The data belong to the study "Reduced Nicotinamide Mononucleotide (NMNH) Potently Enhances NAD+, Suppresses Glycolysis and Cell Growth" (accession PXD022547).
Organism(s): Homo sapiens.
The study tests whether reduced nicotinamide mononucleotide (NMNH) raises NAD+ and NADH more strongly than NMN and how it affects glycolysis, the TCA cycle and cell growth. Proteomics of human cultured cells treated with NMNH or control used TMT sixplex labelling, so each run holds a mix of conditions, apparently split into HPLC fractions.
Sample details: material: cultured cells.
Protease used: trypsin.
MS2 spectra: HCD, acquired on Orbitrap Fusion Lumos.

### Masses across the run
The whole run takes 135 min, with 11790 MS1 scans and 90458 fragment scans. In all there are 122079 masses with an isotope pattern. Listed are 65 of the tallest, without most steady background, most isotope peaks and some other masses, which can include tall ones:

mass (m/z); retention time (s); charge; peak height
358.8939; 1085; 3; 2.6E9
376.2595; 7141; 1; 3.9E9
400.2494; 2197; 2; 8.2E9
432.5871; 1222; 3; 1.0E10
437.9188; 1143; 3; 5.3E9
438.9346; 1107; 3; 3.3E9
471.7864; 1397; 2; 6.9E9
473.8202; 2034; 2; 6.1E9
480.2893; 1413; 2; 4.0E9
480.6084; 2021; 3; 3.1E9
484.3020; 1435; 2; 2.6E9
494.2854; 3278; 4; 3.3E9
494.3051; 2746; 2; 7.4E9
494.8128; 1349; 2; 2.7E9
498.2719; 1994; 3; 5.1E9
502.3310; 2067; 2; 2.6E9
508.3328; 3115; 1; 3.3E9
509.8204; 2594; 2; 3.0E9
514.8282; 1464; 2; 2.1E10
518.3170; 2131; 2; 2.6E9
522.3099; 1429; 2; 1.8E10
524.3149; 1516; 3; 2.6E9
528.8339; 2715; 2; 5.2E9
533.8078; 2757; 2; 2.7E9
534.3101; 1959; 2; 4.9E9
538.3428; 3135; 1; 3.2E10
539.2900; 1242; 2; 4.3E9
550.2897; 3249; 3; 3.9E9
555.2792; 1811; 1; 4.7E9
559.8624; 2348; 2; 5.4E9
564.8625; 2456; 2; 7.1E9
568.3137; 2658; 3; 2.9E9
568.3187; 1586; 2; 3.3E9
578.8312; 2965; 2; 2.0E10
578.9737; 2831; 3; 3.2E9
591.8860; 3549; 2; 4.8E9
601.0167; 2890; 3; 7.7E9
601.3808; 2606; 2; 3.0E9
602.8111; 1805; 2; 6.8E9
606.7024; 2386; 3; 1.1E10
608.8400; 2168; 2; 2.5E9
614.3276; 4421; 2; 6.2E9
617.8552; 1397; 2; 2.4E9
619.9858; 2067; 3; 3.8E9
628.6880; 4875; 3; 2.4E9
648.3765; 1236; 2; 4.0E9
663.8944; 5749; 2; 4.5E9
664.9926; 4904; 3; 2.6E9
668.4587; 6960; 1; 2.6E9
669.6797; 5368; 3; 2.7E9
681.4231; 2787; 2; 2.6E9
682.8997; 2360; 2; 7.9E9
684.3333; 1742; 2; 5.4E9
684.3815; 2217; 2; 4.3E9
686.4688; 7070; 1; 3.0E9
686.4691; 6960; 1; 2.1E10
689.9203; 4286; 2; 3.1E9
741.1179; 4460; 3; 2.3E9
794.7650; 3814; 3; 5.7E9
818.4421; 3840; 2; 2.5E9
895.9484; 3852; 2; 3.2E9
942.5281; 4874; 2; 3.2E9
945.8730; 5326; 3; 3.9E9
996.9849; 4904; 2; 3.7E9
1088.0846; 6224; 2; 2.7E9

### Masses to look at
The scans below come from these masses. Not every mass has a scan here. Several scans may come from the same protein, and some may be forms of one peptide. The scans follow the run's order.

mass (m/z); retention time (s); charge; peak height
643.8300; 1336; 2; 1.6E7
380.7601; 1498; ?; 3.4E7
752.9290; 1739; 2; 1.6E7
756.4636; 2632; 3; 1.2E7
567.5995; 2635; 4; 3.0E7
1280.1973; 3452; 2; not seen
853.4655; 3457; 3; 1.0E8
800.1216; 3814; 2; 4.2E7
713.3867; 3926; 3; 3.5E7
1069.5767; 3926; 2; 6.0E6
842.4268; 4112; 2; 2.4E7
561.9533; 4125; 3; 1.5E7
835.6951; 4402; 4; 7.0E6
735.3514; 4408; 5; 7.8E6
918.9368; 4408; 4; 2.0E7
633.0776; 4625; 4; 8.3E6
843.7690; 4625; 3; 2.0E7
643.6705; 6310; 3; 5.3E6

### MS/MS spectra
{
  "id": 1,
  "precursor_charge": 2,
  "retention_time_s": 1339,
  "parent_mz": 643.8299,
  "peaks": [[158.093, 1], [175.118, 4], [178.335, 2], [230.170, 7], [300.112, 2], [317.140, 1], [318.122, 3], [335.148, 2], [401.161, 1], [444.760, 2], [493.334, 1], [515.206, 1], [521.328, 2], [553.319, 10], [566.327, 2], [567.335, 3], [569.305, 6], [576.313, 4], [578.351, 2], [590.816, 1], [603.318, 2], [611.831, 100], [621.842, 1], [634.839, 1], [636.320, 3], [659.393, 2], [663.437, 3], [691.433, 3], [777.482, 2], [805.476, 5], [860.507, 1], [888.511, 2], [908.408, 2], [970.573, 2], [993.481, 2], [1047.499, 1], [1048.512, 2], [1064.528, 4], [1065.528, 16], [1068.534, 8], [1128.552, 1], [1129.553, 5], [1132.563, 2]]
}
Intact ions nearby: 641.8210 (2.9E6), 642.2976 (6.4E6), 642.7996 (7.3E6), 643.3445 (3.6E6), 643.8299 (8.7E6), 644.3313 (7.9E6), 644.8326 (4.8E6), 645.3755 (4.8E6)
Putative IDs:
1. K(tmt)YGLNM(ox)C(cam)R: 55%
2. (tmt)-KYGLNM(ox)C(cam)R: 35%
Labelled peaks, assuming the first: 158.093 y1-NH3 | 175.118 y1 | 230.170 whole tag | 317.140 y2-H2O | 318.122 y2-NH3 | 335.148 y2 | 493.334 a2 | 521.328 b2 | 578.351 b3 | 611.831 parent-CH4SO²⁺ | 663.437 a4 | 691.433 b4 | 777.482 a5 | 805.476 b5 | 888.511 b6-CH4SO

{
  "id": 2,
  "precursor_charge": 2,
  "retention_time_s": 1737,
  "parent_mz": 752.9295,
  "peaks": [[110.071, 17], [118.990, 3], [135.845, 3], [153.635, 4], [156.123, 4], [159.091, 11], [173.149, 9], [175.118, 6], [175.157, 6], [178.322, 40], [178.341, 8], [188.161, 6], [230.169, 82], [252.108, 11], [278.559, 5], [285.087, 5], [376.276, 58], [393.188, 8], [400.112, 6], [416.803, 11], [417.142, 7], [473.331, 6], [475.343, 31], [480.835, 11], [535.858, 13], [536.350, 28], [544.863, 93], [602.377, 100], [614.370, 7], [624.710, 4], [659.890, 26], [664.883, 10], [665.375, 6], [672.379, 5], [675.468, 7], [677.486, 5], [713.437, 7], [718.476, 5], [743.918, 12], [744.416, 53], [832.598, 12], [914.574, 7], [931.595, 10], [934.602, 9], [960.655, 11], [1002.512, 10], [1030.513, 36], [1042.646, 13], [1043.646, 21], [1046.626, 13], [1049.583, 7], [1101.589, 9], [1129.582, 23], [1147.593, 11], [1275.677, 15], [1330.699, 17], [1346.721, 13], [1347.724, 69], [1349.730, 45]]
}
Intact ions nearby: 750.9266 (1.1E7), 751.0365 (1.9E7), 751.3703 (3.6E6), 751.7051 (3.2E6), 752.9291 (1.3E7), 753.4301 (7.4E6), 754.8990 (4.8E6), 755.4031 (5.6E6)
Putative IDs:
1. WDDQQK(tmt)VK(tmt): 99%
Labelled peaks: 159.091 immonium W | 230.169 whole tag | 376.276 y1 | 417.142 b3 | 475.343 y2 | 480.835 y4²⁺ | 536.350 y5-NH3²⁺ | 544.863 y5²⁺ | 602.377 y6²⁺ | 659.890 y7²⁺ | 743.918 parent-H2O²⁺ | 744.416 parent-NH3²⁺ | 832.598 y3 | 960.655 y4 | 1030.513 b6 | 1101.589 a7 | 1129.582 b7

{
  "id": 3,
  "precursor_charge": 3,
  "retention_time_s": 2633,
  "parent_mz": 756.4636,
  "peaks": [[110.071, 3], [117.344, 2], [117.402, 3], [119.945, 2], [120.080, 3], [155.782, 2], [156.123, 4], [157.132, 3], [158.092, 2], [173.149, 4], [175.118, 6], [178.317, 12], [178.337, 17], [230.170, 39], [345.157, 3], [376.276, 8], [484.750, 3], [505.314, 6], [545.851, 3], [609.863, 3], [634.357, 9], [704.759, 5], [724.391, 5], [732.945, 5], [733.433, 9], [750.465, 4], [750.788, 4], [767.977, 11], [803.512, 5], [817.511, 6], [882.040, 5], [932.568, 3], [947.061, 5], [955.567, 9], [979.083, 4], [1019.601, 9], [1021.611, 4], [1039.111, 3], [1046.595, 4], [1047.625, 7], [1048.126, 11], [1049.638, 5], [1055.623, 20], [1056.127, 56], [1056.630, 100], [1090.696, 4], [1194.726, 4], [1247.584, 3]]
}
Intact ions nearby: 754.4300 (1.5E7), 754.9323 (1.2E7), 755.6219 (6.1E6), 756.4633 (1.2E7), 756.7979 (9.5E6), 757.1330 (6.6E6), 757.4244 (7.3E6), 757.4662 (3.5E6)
Putative IDs:
1. (tmt)-SK(tmt)EFVQK(tmt)VEEK(tmt): 99%
Labelled peaks: 120.080 immonium F | 230.170 whole tag | 376.276 y1 | 505.314 y2 | 545.851 y5²⁺ | 634.357 y3 | 732.945 y8²⁺ | 733.433 y4 | 750.465 parent-H2O³⁺ | 750.788 parent-NH3³⁺ | 767.977 b7²⁺ | 803.512 b3 | 817.511 b8²⁺ | 882.040 b9²⁺ | 932.568 b4-H2O | 1049.638 b5 | 1090.696 y5

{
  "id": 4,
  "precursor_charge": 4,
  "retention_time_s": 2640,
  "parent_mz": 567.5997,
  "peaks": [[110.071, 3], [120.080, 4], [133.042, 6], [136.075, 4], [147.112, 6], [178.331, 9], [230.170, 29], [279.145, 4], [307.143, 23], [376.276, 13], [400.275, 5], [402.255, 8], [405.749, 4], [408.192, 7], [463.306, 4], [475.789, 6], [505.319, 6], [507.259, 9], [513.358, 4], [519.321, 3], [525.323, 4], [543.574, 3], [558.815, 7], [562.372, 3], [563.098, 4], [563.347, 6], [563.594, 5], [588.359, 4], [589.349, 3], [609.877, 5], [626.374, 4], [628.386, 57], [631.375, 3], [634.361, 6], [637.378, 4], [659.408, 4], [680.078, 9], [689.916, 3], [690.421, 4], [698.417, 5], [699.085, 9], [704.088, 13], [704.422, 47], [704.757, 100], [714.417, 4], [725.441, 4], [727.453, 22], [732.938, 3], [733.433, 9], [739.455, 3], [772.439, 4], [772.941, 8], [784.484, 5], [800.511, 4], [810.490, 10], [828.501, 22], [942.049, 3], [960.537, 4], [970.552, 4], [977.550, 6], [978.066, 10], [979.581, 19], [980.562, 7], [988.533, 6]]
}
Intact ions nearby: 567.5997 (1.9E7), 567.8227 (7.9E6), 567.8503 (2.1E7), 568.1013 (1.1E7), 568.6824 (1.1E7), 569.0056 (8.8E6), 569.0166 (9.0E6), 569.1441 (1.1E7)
The same neutral mass as scan 3, in a different charge state and at about the same time. Shared peaks include scan 3's y1, y2, y3, y4 and y8²⁺.
Putative IDs:
1. (tmt)-SK(tmt)EFVQK(tmt)VEEK(tmt): 90%
Labelled peaks: 120.080 immonium F | 230.170 whole tag | 376.276 y1 | 402.255 b3²⁺ | 475.789 b4²⁺ | 505.319 y2 | 525.323 b5²⁺ | 563.098 parent-H2O⁴⁺ | 563.347 parent-NH3⁴⁺ | 563.594 parent-NH3⁴⁺ iso1 | 588.359 b9³⁺ | 589.349 b6²⁺ | 609.877 y6²⁺ | 631.375 b10³⁺ | 634.361 y3 | 659.408 y7²⁺ | 732.938 y8²⁺ | 733.433 y4

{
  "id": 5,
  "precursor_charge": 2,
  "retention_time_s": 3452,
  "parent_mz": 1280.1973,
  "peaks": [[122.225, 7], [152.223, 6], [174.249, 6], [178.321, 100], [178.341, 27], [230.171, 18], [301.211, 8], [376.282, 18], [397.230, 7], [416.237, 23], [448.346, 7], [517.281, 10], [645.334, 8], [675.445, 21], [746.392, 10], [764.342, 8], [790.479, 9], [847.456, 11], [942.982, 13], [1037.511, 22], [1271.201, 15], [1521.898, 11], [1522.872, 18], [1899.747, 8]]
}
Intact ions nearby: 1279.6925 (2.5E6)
Putative IDs:
1. (tmt)-ADTQTYQPYNK(tmt)DWIK(tmt) isolated at M+1: 98%
Labelled peaks: 230.171 whole tag | 301.211 b1 | 376.282 y1 | 416.237 b2 | 517.281 b3 | 645.334 b4 | 675.445 y3 | 746.392 b5 | 790.479 y4 | 847.456 internal PYNK(tmt)D | 1037.511 b7 | 1271.201 parent-NH3²⁺ | 1521.898 y8

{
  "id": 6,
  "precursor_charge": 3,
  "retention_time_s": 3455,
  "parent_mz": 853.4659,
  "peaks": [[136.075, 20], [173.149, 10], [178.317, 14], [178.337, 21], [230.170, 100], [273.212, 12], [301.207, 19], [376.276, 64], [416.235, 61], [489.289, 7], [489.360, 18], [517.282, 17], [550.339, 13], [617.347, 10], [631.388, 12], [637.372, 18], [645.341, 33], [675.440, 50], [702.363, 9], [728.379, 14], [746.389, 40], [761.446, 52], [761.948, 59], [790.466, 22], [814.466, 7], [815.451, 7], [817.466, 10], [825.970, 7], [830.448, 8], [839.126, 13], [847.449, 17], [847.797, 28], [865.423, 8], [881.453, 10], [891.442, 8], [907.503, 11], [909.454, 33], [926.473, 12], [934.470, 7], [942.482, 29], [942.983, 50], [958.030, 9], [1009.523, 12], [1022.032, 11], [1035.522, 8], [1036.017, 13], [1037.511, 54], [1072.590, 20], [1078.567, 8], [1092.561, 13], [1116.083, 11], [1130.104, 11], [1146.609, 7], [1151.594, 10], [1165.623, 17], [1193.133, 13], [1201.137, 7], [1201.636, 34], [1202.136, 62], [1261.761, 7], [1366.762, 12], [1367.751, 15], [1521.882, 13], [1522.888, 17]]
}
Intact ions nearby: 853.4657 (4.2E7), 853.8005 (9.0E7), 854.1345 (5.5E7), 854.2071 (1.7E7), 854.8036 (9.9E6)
Putative IDs:
1. (tmt)-ADTQTYQPYNK(tmt)DWIK(tmt): 99%
Labelled peaks: 136.075 immonium Y | 230.170 whole tag | 273.212 a1 | 301.207 b1 | 376.276 y1 | 416.235 b2 | 489.289 a3 | 489.360 y2 | 517.282 b3 | 617.347 a4 | 631.388 y6²⁺ | 645.341 b4 | 675.440 y3 | 728.379 b5-H2O | 746.389 b5 | 761.446 y8²⁺ | 761.948 y8²⁺ iso1 | 790.466 y4 | 847.449 internal PYNK(tmt)D | 847.797 parent-NH3³⁺ | 881.453 a6 | 891.442 b6-H2O | 909.454 b6 | 942.482 b12²⁺ | 942.983 b12²⁺ iso1 | 1009.523 a7 | 1035.522 b13²⁺ | 1036.017 b13²⁺ iso1 | 1037.511 b7 | 1261.761 y6 | 1521.882 y8 | 1522.888 y8 iso1

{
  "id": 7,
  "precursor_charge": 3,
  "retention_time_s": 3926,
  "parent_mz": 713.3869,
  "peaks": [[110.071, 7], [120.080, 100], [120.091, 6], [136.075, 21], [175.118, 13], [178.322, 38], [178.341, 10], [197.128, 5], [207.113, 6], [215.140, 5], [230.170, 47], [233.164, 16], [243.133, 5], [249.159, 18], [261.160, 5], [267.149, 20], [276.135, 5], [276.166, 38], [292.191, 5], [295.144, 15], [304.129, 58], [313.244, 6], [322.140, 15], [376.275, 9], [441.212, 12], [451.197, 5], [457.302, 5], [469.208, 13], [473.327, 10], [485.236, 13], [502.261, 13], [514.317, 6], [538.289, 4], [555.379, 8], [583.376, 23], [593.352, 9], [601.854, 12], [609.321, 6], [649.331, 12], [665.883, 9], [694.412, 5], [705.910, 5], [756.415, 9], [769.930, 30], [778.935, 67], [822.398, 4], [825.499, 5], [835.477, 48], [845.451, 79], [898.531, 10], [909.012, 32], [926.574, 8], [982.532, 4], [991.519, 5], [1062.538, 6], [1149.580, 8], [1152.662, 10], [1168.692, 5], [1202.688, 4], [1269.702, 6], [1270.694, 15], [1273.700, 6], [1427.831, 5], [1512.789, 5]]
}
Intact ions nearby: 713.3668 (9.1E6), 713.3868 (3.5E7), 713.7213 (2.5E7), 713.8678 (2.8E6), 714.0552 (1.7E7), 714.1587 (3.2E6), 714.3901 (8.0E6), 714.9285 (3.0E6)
Putative IDs:
1. SSFFIEPQK(tmt)PVFPETR: 99%
Labelled peaks: 120.080 immonium F | 175.118 y1 | 197.128 internal PV | 215.140 internal IE-CO | 230.170 whole tag | 233.164 internal FI-CO | 243.133 internal IE | 261.160 internal FI | 267.149 internal FF-CO | 276.166 y2 | 295.144 internal FF | 304.129 b3-H2O | 322.140 b3 | 441.212 a4 | 451.197 b4-H2O | 469.208 b4 | 485.236 y4-NH3 | 502.261 y4 | 583.376 internal PQK(tmt) | 601.854 y8²⁺ | 649.331 y5 | 665.883 y9²⁺ | 769.930 y11-H2O²⁺ | 778.935 y11²⁺ | 835.477 y12²⁺ | 845.451 y7 | 909.012 y13²⁺ | 1427.831 y10

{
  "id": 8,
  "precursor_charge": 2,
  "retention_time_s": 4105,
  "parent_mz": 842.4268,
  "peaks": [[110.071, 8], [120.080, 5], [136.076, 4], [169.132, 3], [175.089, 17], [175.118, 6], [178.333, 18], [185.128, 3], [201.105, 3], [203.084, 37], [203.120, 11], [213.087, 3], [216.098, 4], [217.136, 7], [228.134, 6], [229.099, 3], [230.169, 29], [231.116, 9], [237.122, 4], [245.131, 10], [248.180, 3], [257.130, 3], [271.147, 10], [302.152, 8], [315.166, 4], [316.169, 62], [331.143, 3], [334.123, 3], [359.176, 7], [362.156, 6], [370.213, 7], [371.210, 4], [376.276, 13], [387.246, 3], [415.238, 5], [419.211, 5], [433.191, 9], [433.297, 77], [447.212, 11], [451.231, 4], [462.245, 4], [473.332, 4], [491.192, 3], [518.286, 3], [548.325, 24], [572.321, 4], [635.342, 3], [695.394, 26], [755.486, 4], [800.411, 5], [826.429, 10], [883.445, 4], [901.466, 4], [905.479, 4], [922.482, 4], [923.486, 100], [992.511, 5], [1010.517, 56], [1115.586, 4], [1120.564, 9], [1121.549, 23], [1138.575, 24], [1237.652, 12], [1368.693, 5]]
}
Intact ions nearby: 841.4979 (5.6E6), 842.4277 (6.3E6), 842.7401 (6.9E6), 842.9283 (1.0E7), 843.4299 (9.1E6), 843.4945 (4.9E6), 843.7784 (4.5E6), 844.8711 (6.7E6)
Putative IDs:
1. MAIMVQSPMFDGK(tmt): 99%
Labelled peaks: 120.080 immonium F | 175.089 a2 | 185.128 internal AI | 201.105 internal PM-CO | 203.084 b2 | 203.120 internal MV-CO | 216.098 internal QS | 217.136 internal IM-CO | 228.134 internal VQ | 229.099 internal PM | 230.169 whole tag | 231.116 internal MV | 245.131 internal IM | 315.166 internal VQS | 316.169 b3 | 359.176 internal MVQ | 376.276 y1 | 415.238 internal AIMV | 419.211 a4 | 433.297 y2 | 447.212 b4 | 462.245 y6²⁺ | 548.325 y3 | 695.394 y4 | 826.429 y5 | 905.479 y6-H2O | 923.486 y6 | 992.511 y7-H2O | 1010.517 y7 | 1120.564 y8-H2O | 1121.549 y8-NH3 | 1138.575 y8 | 1237.652 y9 | 1368.693 y10

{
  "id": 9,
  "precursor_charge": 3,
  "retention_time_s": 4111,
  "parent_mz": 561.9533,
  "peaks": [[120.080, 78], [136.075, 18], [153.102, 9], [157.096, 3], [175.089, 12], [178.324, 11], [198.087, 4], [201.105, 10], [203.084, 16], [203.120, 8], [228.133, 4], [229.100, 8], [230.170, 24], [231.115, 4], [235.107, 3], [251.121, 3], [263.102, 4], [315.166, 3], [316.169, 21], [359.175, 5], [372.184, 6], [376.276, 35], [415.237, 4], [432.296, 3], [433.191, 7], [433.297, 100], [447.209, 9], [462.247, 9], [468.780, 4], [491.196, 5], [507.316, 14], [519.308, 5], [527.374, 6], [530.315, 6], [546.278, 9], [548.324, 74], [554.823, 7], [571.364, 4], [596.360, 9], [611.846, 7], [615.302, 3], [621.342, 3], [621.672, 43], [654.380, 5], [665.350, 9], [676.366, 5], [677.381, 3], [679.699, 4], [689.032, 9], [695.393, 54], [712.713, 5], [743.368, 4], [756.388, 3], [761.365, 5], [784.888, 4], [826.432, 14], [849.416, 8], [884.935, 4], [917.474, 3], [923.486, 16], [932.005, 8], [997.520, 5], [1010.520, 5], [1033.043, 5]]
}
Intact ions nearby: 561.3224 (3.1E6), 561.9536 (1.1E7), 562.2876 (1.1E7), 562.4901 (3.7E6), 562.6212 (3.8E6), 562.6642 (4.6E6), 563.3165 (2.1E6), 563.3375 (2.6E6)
The same neutral mass as scan 8, at another charge and at about the same time. The peaks in common include that scan's y1, y2, y3, y4, y5, y6, y6²⁺ and y7.
Putative IDs:
1. MAIMVQSPMFDGK(tmt): 99%
Labelled peaks: 120.080 immonium F | 175.089 a2 | 201.105 internal PM-CO | 203.084 b2 | 203.120 internal MV-CO | 228.133 internal VQ | 229.100 internal PM | 230.170 whole tag | 231.115 internal MV | 235.107 internal FD-CO | 263.102 internal FD | 315.166 internal VQS | 316.169 b3 | 359.175 internal MVQ | 376.276 y1 | 415.237 internal AIMV | 433.297 y2 | 447.209 b4 | 462.247 y6²⁺ | 491.196 internal PMFD | 530.315 y3-H2O | 546.278 b5 | 548.324 y3 | 677.381 y4-H2O | 695.393 y4 | 761.365 b7 | 826.432 y5 | 923.486 y6 | 1010.520 y7

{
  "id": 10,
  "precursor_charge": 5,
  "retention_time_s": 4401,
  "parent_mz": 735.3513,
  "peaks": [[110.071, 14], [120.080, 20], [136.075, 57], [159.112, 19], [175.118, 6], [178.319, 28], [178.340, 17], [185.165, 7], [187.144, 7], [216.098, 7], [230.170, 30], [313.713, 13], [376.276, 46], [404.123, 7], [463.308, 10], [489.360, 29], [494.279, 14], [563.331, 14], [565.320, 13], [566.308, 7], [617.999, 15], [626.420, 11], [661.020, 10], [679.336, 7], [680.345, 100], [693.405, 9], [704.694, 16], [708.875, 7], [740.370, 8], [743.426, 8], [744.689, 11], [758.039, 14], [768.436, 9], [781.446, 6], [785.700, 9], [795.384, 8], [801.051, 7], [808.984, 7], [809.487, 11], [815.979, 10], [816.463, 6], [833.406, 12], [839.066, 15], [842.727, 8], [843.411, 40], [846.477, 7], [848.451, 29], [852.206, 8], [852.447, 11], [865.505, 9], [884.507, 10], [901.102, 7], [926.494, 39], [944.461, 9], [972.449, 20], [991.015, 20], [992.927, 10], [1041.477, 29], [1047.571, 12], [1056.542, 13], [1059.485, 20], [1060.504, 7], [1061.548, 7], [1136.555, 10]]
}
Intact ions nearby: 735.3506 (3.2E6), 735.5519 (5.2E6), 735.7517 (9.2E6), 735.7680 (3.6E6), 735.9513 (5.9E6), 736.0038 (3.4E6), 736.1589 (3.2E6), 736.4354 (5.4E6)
Putative IDs:
1. (tmt)-TYADYESVNEC(cam)MEGVC(cam)K(tmt)MYEEHLK(tmt): 99%
Labelled peaks: 110.071 immonium H | 136.075 immonium Y | 230.170 whole tag | 313.713 y3²⁺ | 376.276 y1 | 404.123 internal NEC(cam) | 489.360 y2 | 494.279 b2 | 565.320 b3 | 617.999 y11³⁺ | 626.420 y3 | 661.020 y12³⁺ | 680.345 b4 | 704.694 y13³⁺ | 758.039 y14³⁺ | 768.436 y8²⁺ | 801.051 y15³⁺ | 839.066 y16³⁺ | 843.411 b5 | 848.451 y9²⁺ | 884.507 y5 | 901.102 y18³⁺ | 926.494 y11²⁺ | 944.461 a6 | 972.449 b6 | 991.015 y12²⁺ | 1041.477 b7-H2O | 1047.571 y6 | 1056.542 y13²⁺ | 1059.485 b7 | 1060.504 y22³⁺ | 1136.555 y14²⁺

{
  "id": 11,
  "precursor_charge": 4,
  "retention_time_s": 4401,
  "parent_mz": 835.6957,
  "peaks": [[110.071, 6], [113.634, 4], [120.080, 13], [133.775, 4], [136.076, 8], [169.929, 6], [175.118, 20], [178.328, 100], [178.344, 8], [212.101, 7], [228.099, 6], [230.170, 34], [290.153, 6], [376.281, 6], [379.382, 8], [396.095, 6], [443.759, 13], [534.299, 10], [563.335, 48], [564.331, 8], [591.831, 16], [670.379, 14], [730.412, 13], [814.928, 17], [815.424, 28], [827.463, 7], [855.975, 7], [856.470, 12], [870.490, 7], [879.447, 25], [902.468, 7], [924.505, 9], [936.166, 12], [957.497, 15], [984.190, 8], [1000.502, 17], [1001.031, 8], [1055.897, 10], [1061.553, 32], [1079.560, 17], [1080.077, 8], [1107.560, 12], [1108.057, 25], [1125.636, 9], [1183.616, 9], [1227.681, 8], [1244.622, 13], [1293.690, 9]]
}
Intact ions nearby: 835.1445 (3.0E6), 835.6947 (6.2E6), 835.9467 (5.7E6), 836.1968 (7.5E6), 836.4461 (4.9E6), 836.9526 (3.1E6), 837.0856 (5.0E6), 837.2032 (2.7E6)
Putative IDs:
1. (tmt)-C(cam)AVGLRQPAPFSDEIEVDFSK(tmt)PYVR isolated at M+1: 90%
Labelled peaks: 120.080 immonium F | 136.076 immonium Y | 175.118 y1 | 230.170 whole tag | 443.759 b6²⁺ | 534.299 y4 | 563.335 y7²⁺ | 591.831 b9²⁺ | 670.379 y9²⁺ | 730.412 b5 | 814.928 b13²⁺ | 815.424 b13²⁺ iso1 | 855.975 y12²⁺ | 856.470 y12²⁺ iso1 | 879.447 b14²⁺ | 1000.502 b16²⁺ | 1107.560 b18²⁺ | 1108.057 b18²⁺ iso1

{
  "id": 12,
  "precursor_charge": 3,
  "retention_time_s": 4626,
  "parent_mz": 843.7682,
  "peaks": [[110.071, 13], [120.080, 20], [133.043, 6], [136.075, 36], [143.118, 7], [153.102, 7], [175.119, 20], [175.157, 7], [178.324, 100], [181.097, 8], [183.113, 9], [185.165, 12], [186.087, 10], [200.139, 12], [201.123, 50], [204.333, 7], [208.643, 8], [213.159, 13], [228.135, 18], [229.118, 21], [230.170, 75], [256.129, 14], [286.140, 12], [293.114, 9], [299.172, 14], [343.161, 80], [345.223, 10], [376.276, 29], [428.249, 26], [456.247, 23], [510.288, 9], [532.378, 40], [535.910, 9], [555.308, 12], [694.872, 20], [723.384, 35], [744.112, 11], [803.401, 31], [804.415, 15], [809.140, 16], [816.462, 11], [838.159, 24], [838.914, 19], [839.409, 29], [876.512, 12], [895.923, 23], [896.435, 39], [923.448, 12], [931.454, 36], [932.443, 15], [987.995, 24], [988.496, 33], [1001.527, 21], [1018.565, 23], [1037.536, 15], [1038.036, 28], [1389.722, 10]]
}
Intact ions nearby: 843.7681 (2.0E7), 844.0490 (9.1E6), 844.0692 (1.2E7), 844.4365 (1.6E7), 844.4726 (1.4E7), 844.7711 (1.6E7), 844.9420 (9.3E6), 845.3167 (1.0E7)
Putative IDs:
1. DLGGIVLANAC(cam)GPC(cam)IGQWDRK(tmt): 99%
Labelled peaks: 133.043 immonium C(cam) | 185.165 internal IV-CO | 186.087 internal AN | 201.123 a2 | 213.159 internal IV | 228.135 internal LGG | 229.118 b2 | 230.170 whole tag | 286.140 b3 | 299.172 internal LAN | 343.161 b4 | 376.276 y1 | 428.249 a5 | 456.247 b5 | 532.378 y2 | 555.308 b6 | 694.872 y9²⁺ | 723.384 y10²⁺ | 803.401 y11²⁺ | 816.462 y4-NH3 | 838.914 y12²⁺ | 839.409 y12²⁺ iso1 | 931.454 y14²⁺ | 987.995 y15²⁺ | 988.496 y15²⁺ iso1 | 1001.527 y6-NH3 | 1018.565 y6 | 1037.536 y16²⁺ | 1038.036 y16²⁺ iso1

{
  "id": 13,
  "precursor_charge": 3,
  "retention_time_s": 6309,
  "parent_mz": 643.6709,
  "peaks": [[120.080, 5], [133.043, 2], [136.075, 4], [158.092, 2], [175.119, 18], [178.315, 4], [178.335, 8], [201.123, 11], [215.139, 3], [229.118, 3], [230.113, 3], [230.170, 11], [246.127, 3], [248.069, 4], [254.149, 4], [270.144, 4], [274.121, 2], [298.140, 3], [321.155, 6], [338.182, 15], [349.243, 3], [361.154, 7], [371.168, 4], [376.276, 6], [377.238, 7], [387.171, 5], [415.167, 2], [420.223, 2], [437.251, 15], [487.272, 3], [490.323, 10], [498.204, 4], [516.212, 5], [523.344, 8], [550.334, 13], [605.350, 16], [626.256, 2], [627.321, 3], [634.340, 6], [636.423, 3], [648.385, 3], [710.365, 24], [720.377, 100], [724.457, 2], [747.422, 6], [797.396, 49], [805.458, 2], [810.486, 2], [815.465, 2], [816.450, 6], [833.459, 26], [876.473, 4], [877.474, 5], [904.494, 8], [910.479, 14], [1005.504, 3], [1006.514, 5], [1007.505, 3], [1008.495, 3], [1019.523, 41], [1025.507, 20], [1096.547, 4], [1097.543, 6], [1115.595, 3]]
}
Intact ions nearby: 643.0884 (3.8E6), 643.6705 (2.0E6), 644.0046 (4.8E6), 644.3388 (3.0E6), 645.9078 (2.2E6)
Putative IDs:
1. (tmt)-FIDDLADLSC(cam)LVYR: 99%
Labelled peaks: 120.080 immonium F | 133.043 immonium C(cam) | 136.075 immonium Y | 158.092 y1-NH3 | 175.119 y1 | 201.123 internal LS | 229.118 internal ID | 230.170 whole tag | 246.127 internal C(cam)L-CO | 248.069 internal SC(cam) | 274.121 internal C(cam)L | 321.155 y2-NH3 | 338.182 y2 | 349.243 a1 | 361.154 internal LSC(cam) | 377.238 b1 | 420.223 y3-NH3 | 437.251 y3 | 490.323 b2 | 550.334 y4 | 605.350 b3 | 710.365 y5 | 720.377 b4 | 797.396 y6 | 833.459 b5 | 904.494 b6 | 910.479 y7 | 1007.505 y8-H2O | 1019.523 b7 | 1025.507 y8 | 1096.547 y9

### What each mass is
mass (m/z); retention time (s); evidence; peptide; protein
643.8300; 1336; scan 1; K(tmt)YGLNM(ox)C(cam)R (site uncertain); RPS29
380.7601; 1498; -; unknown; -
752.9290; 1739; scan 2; WDDQQK(tmt)VK(tmt); PARP1
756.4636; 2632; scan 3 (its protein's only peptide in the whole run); (tmt)-SK(tmt)EFVQK(tmt)VEEK(tmt); PCYT1A (rests on one peptide)
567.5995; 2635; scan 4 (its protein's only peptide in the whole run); (tmt)-SK(tmt)EFVQK(tmt)VEEK(tmt); PCYT1A (rests on one peptide)
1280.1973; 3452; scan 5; (tmt)-ADTQTYQPYNK(tmt)DWIK(tmt) isolated at M+1; ERH
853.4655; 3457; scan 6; (tmt)-ADTQTYQPYNK(tmt)DWIK(tmt); ERH
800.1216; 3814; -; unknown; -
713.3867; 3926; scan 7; SSFFIEPQK(tmt)PVFPETR; CHAMP1
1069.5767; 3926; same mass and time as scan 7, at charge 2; SSFFIEPQK(tmt)PVFPETR; CHAMP1
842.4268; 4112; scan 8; MAIMVQSPMFDGK(tmt); PARP1
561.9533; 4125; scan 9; MAIMVQSPMFDGK(tmt); PARP1
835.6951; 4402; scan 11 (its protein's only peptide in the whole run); (tmt)-C(cam)AVGLRQPAPFSDEIEVDFSK(tmt)PYVR isolated at M+1; PCYT1A (rests on one peptide)
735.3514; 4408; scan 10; (tmt)-TYADYESVNEC(cam)MEGVC(cam)K(tmt)MYEEHLK(tmt); ERH
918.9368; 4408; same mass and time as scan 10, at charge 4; (tmt)-TYADYESVNEC(cam)MEGVC(cam)K(tmt)MYEEHLK(tmt); ERH
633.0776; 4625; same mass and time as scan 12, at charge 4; DLGGIVLANAC(cam)GPC(cam)IGQWDRK(tmt); ACO2
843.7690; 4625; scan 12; DLGGIVLANAC(cam)GPC(cam)IGQWDRK(tmt); ACO2
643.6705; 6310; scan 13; (tmt)-FIDDLADLSC(cam)LVYR; ERH

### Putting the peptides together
- Scans 2, 8 and 9: 2 peptides of Poly [ADP-ribose] polymerase 1 (PARP1, P09874). These scans cover residues 35-47 and 79-86 of its 1014 residues.
- Scans 3, 4 and 11: 2 peptides of Choline-phosphate cytidylyltransferase A (PCYT1A, P49585). These scans cover residues 37-61 and 260-270 of its 367 residues.
- Scans 5, 6, 10 and 13: 3 peptides of Enhancer of rudimentary homolog (ERH, P84090). These scans cover residues 18-41 and 60-88 of its 104 residues.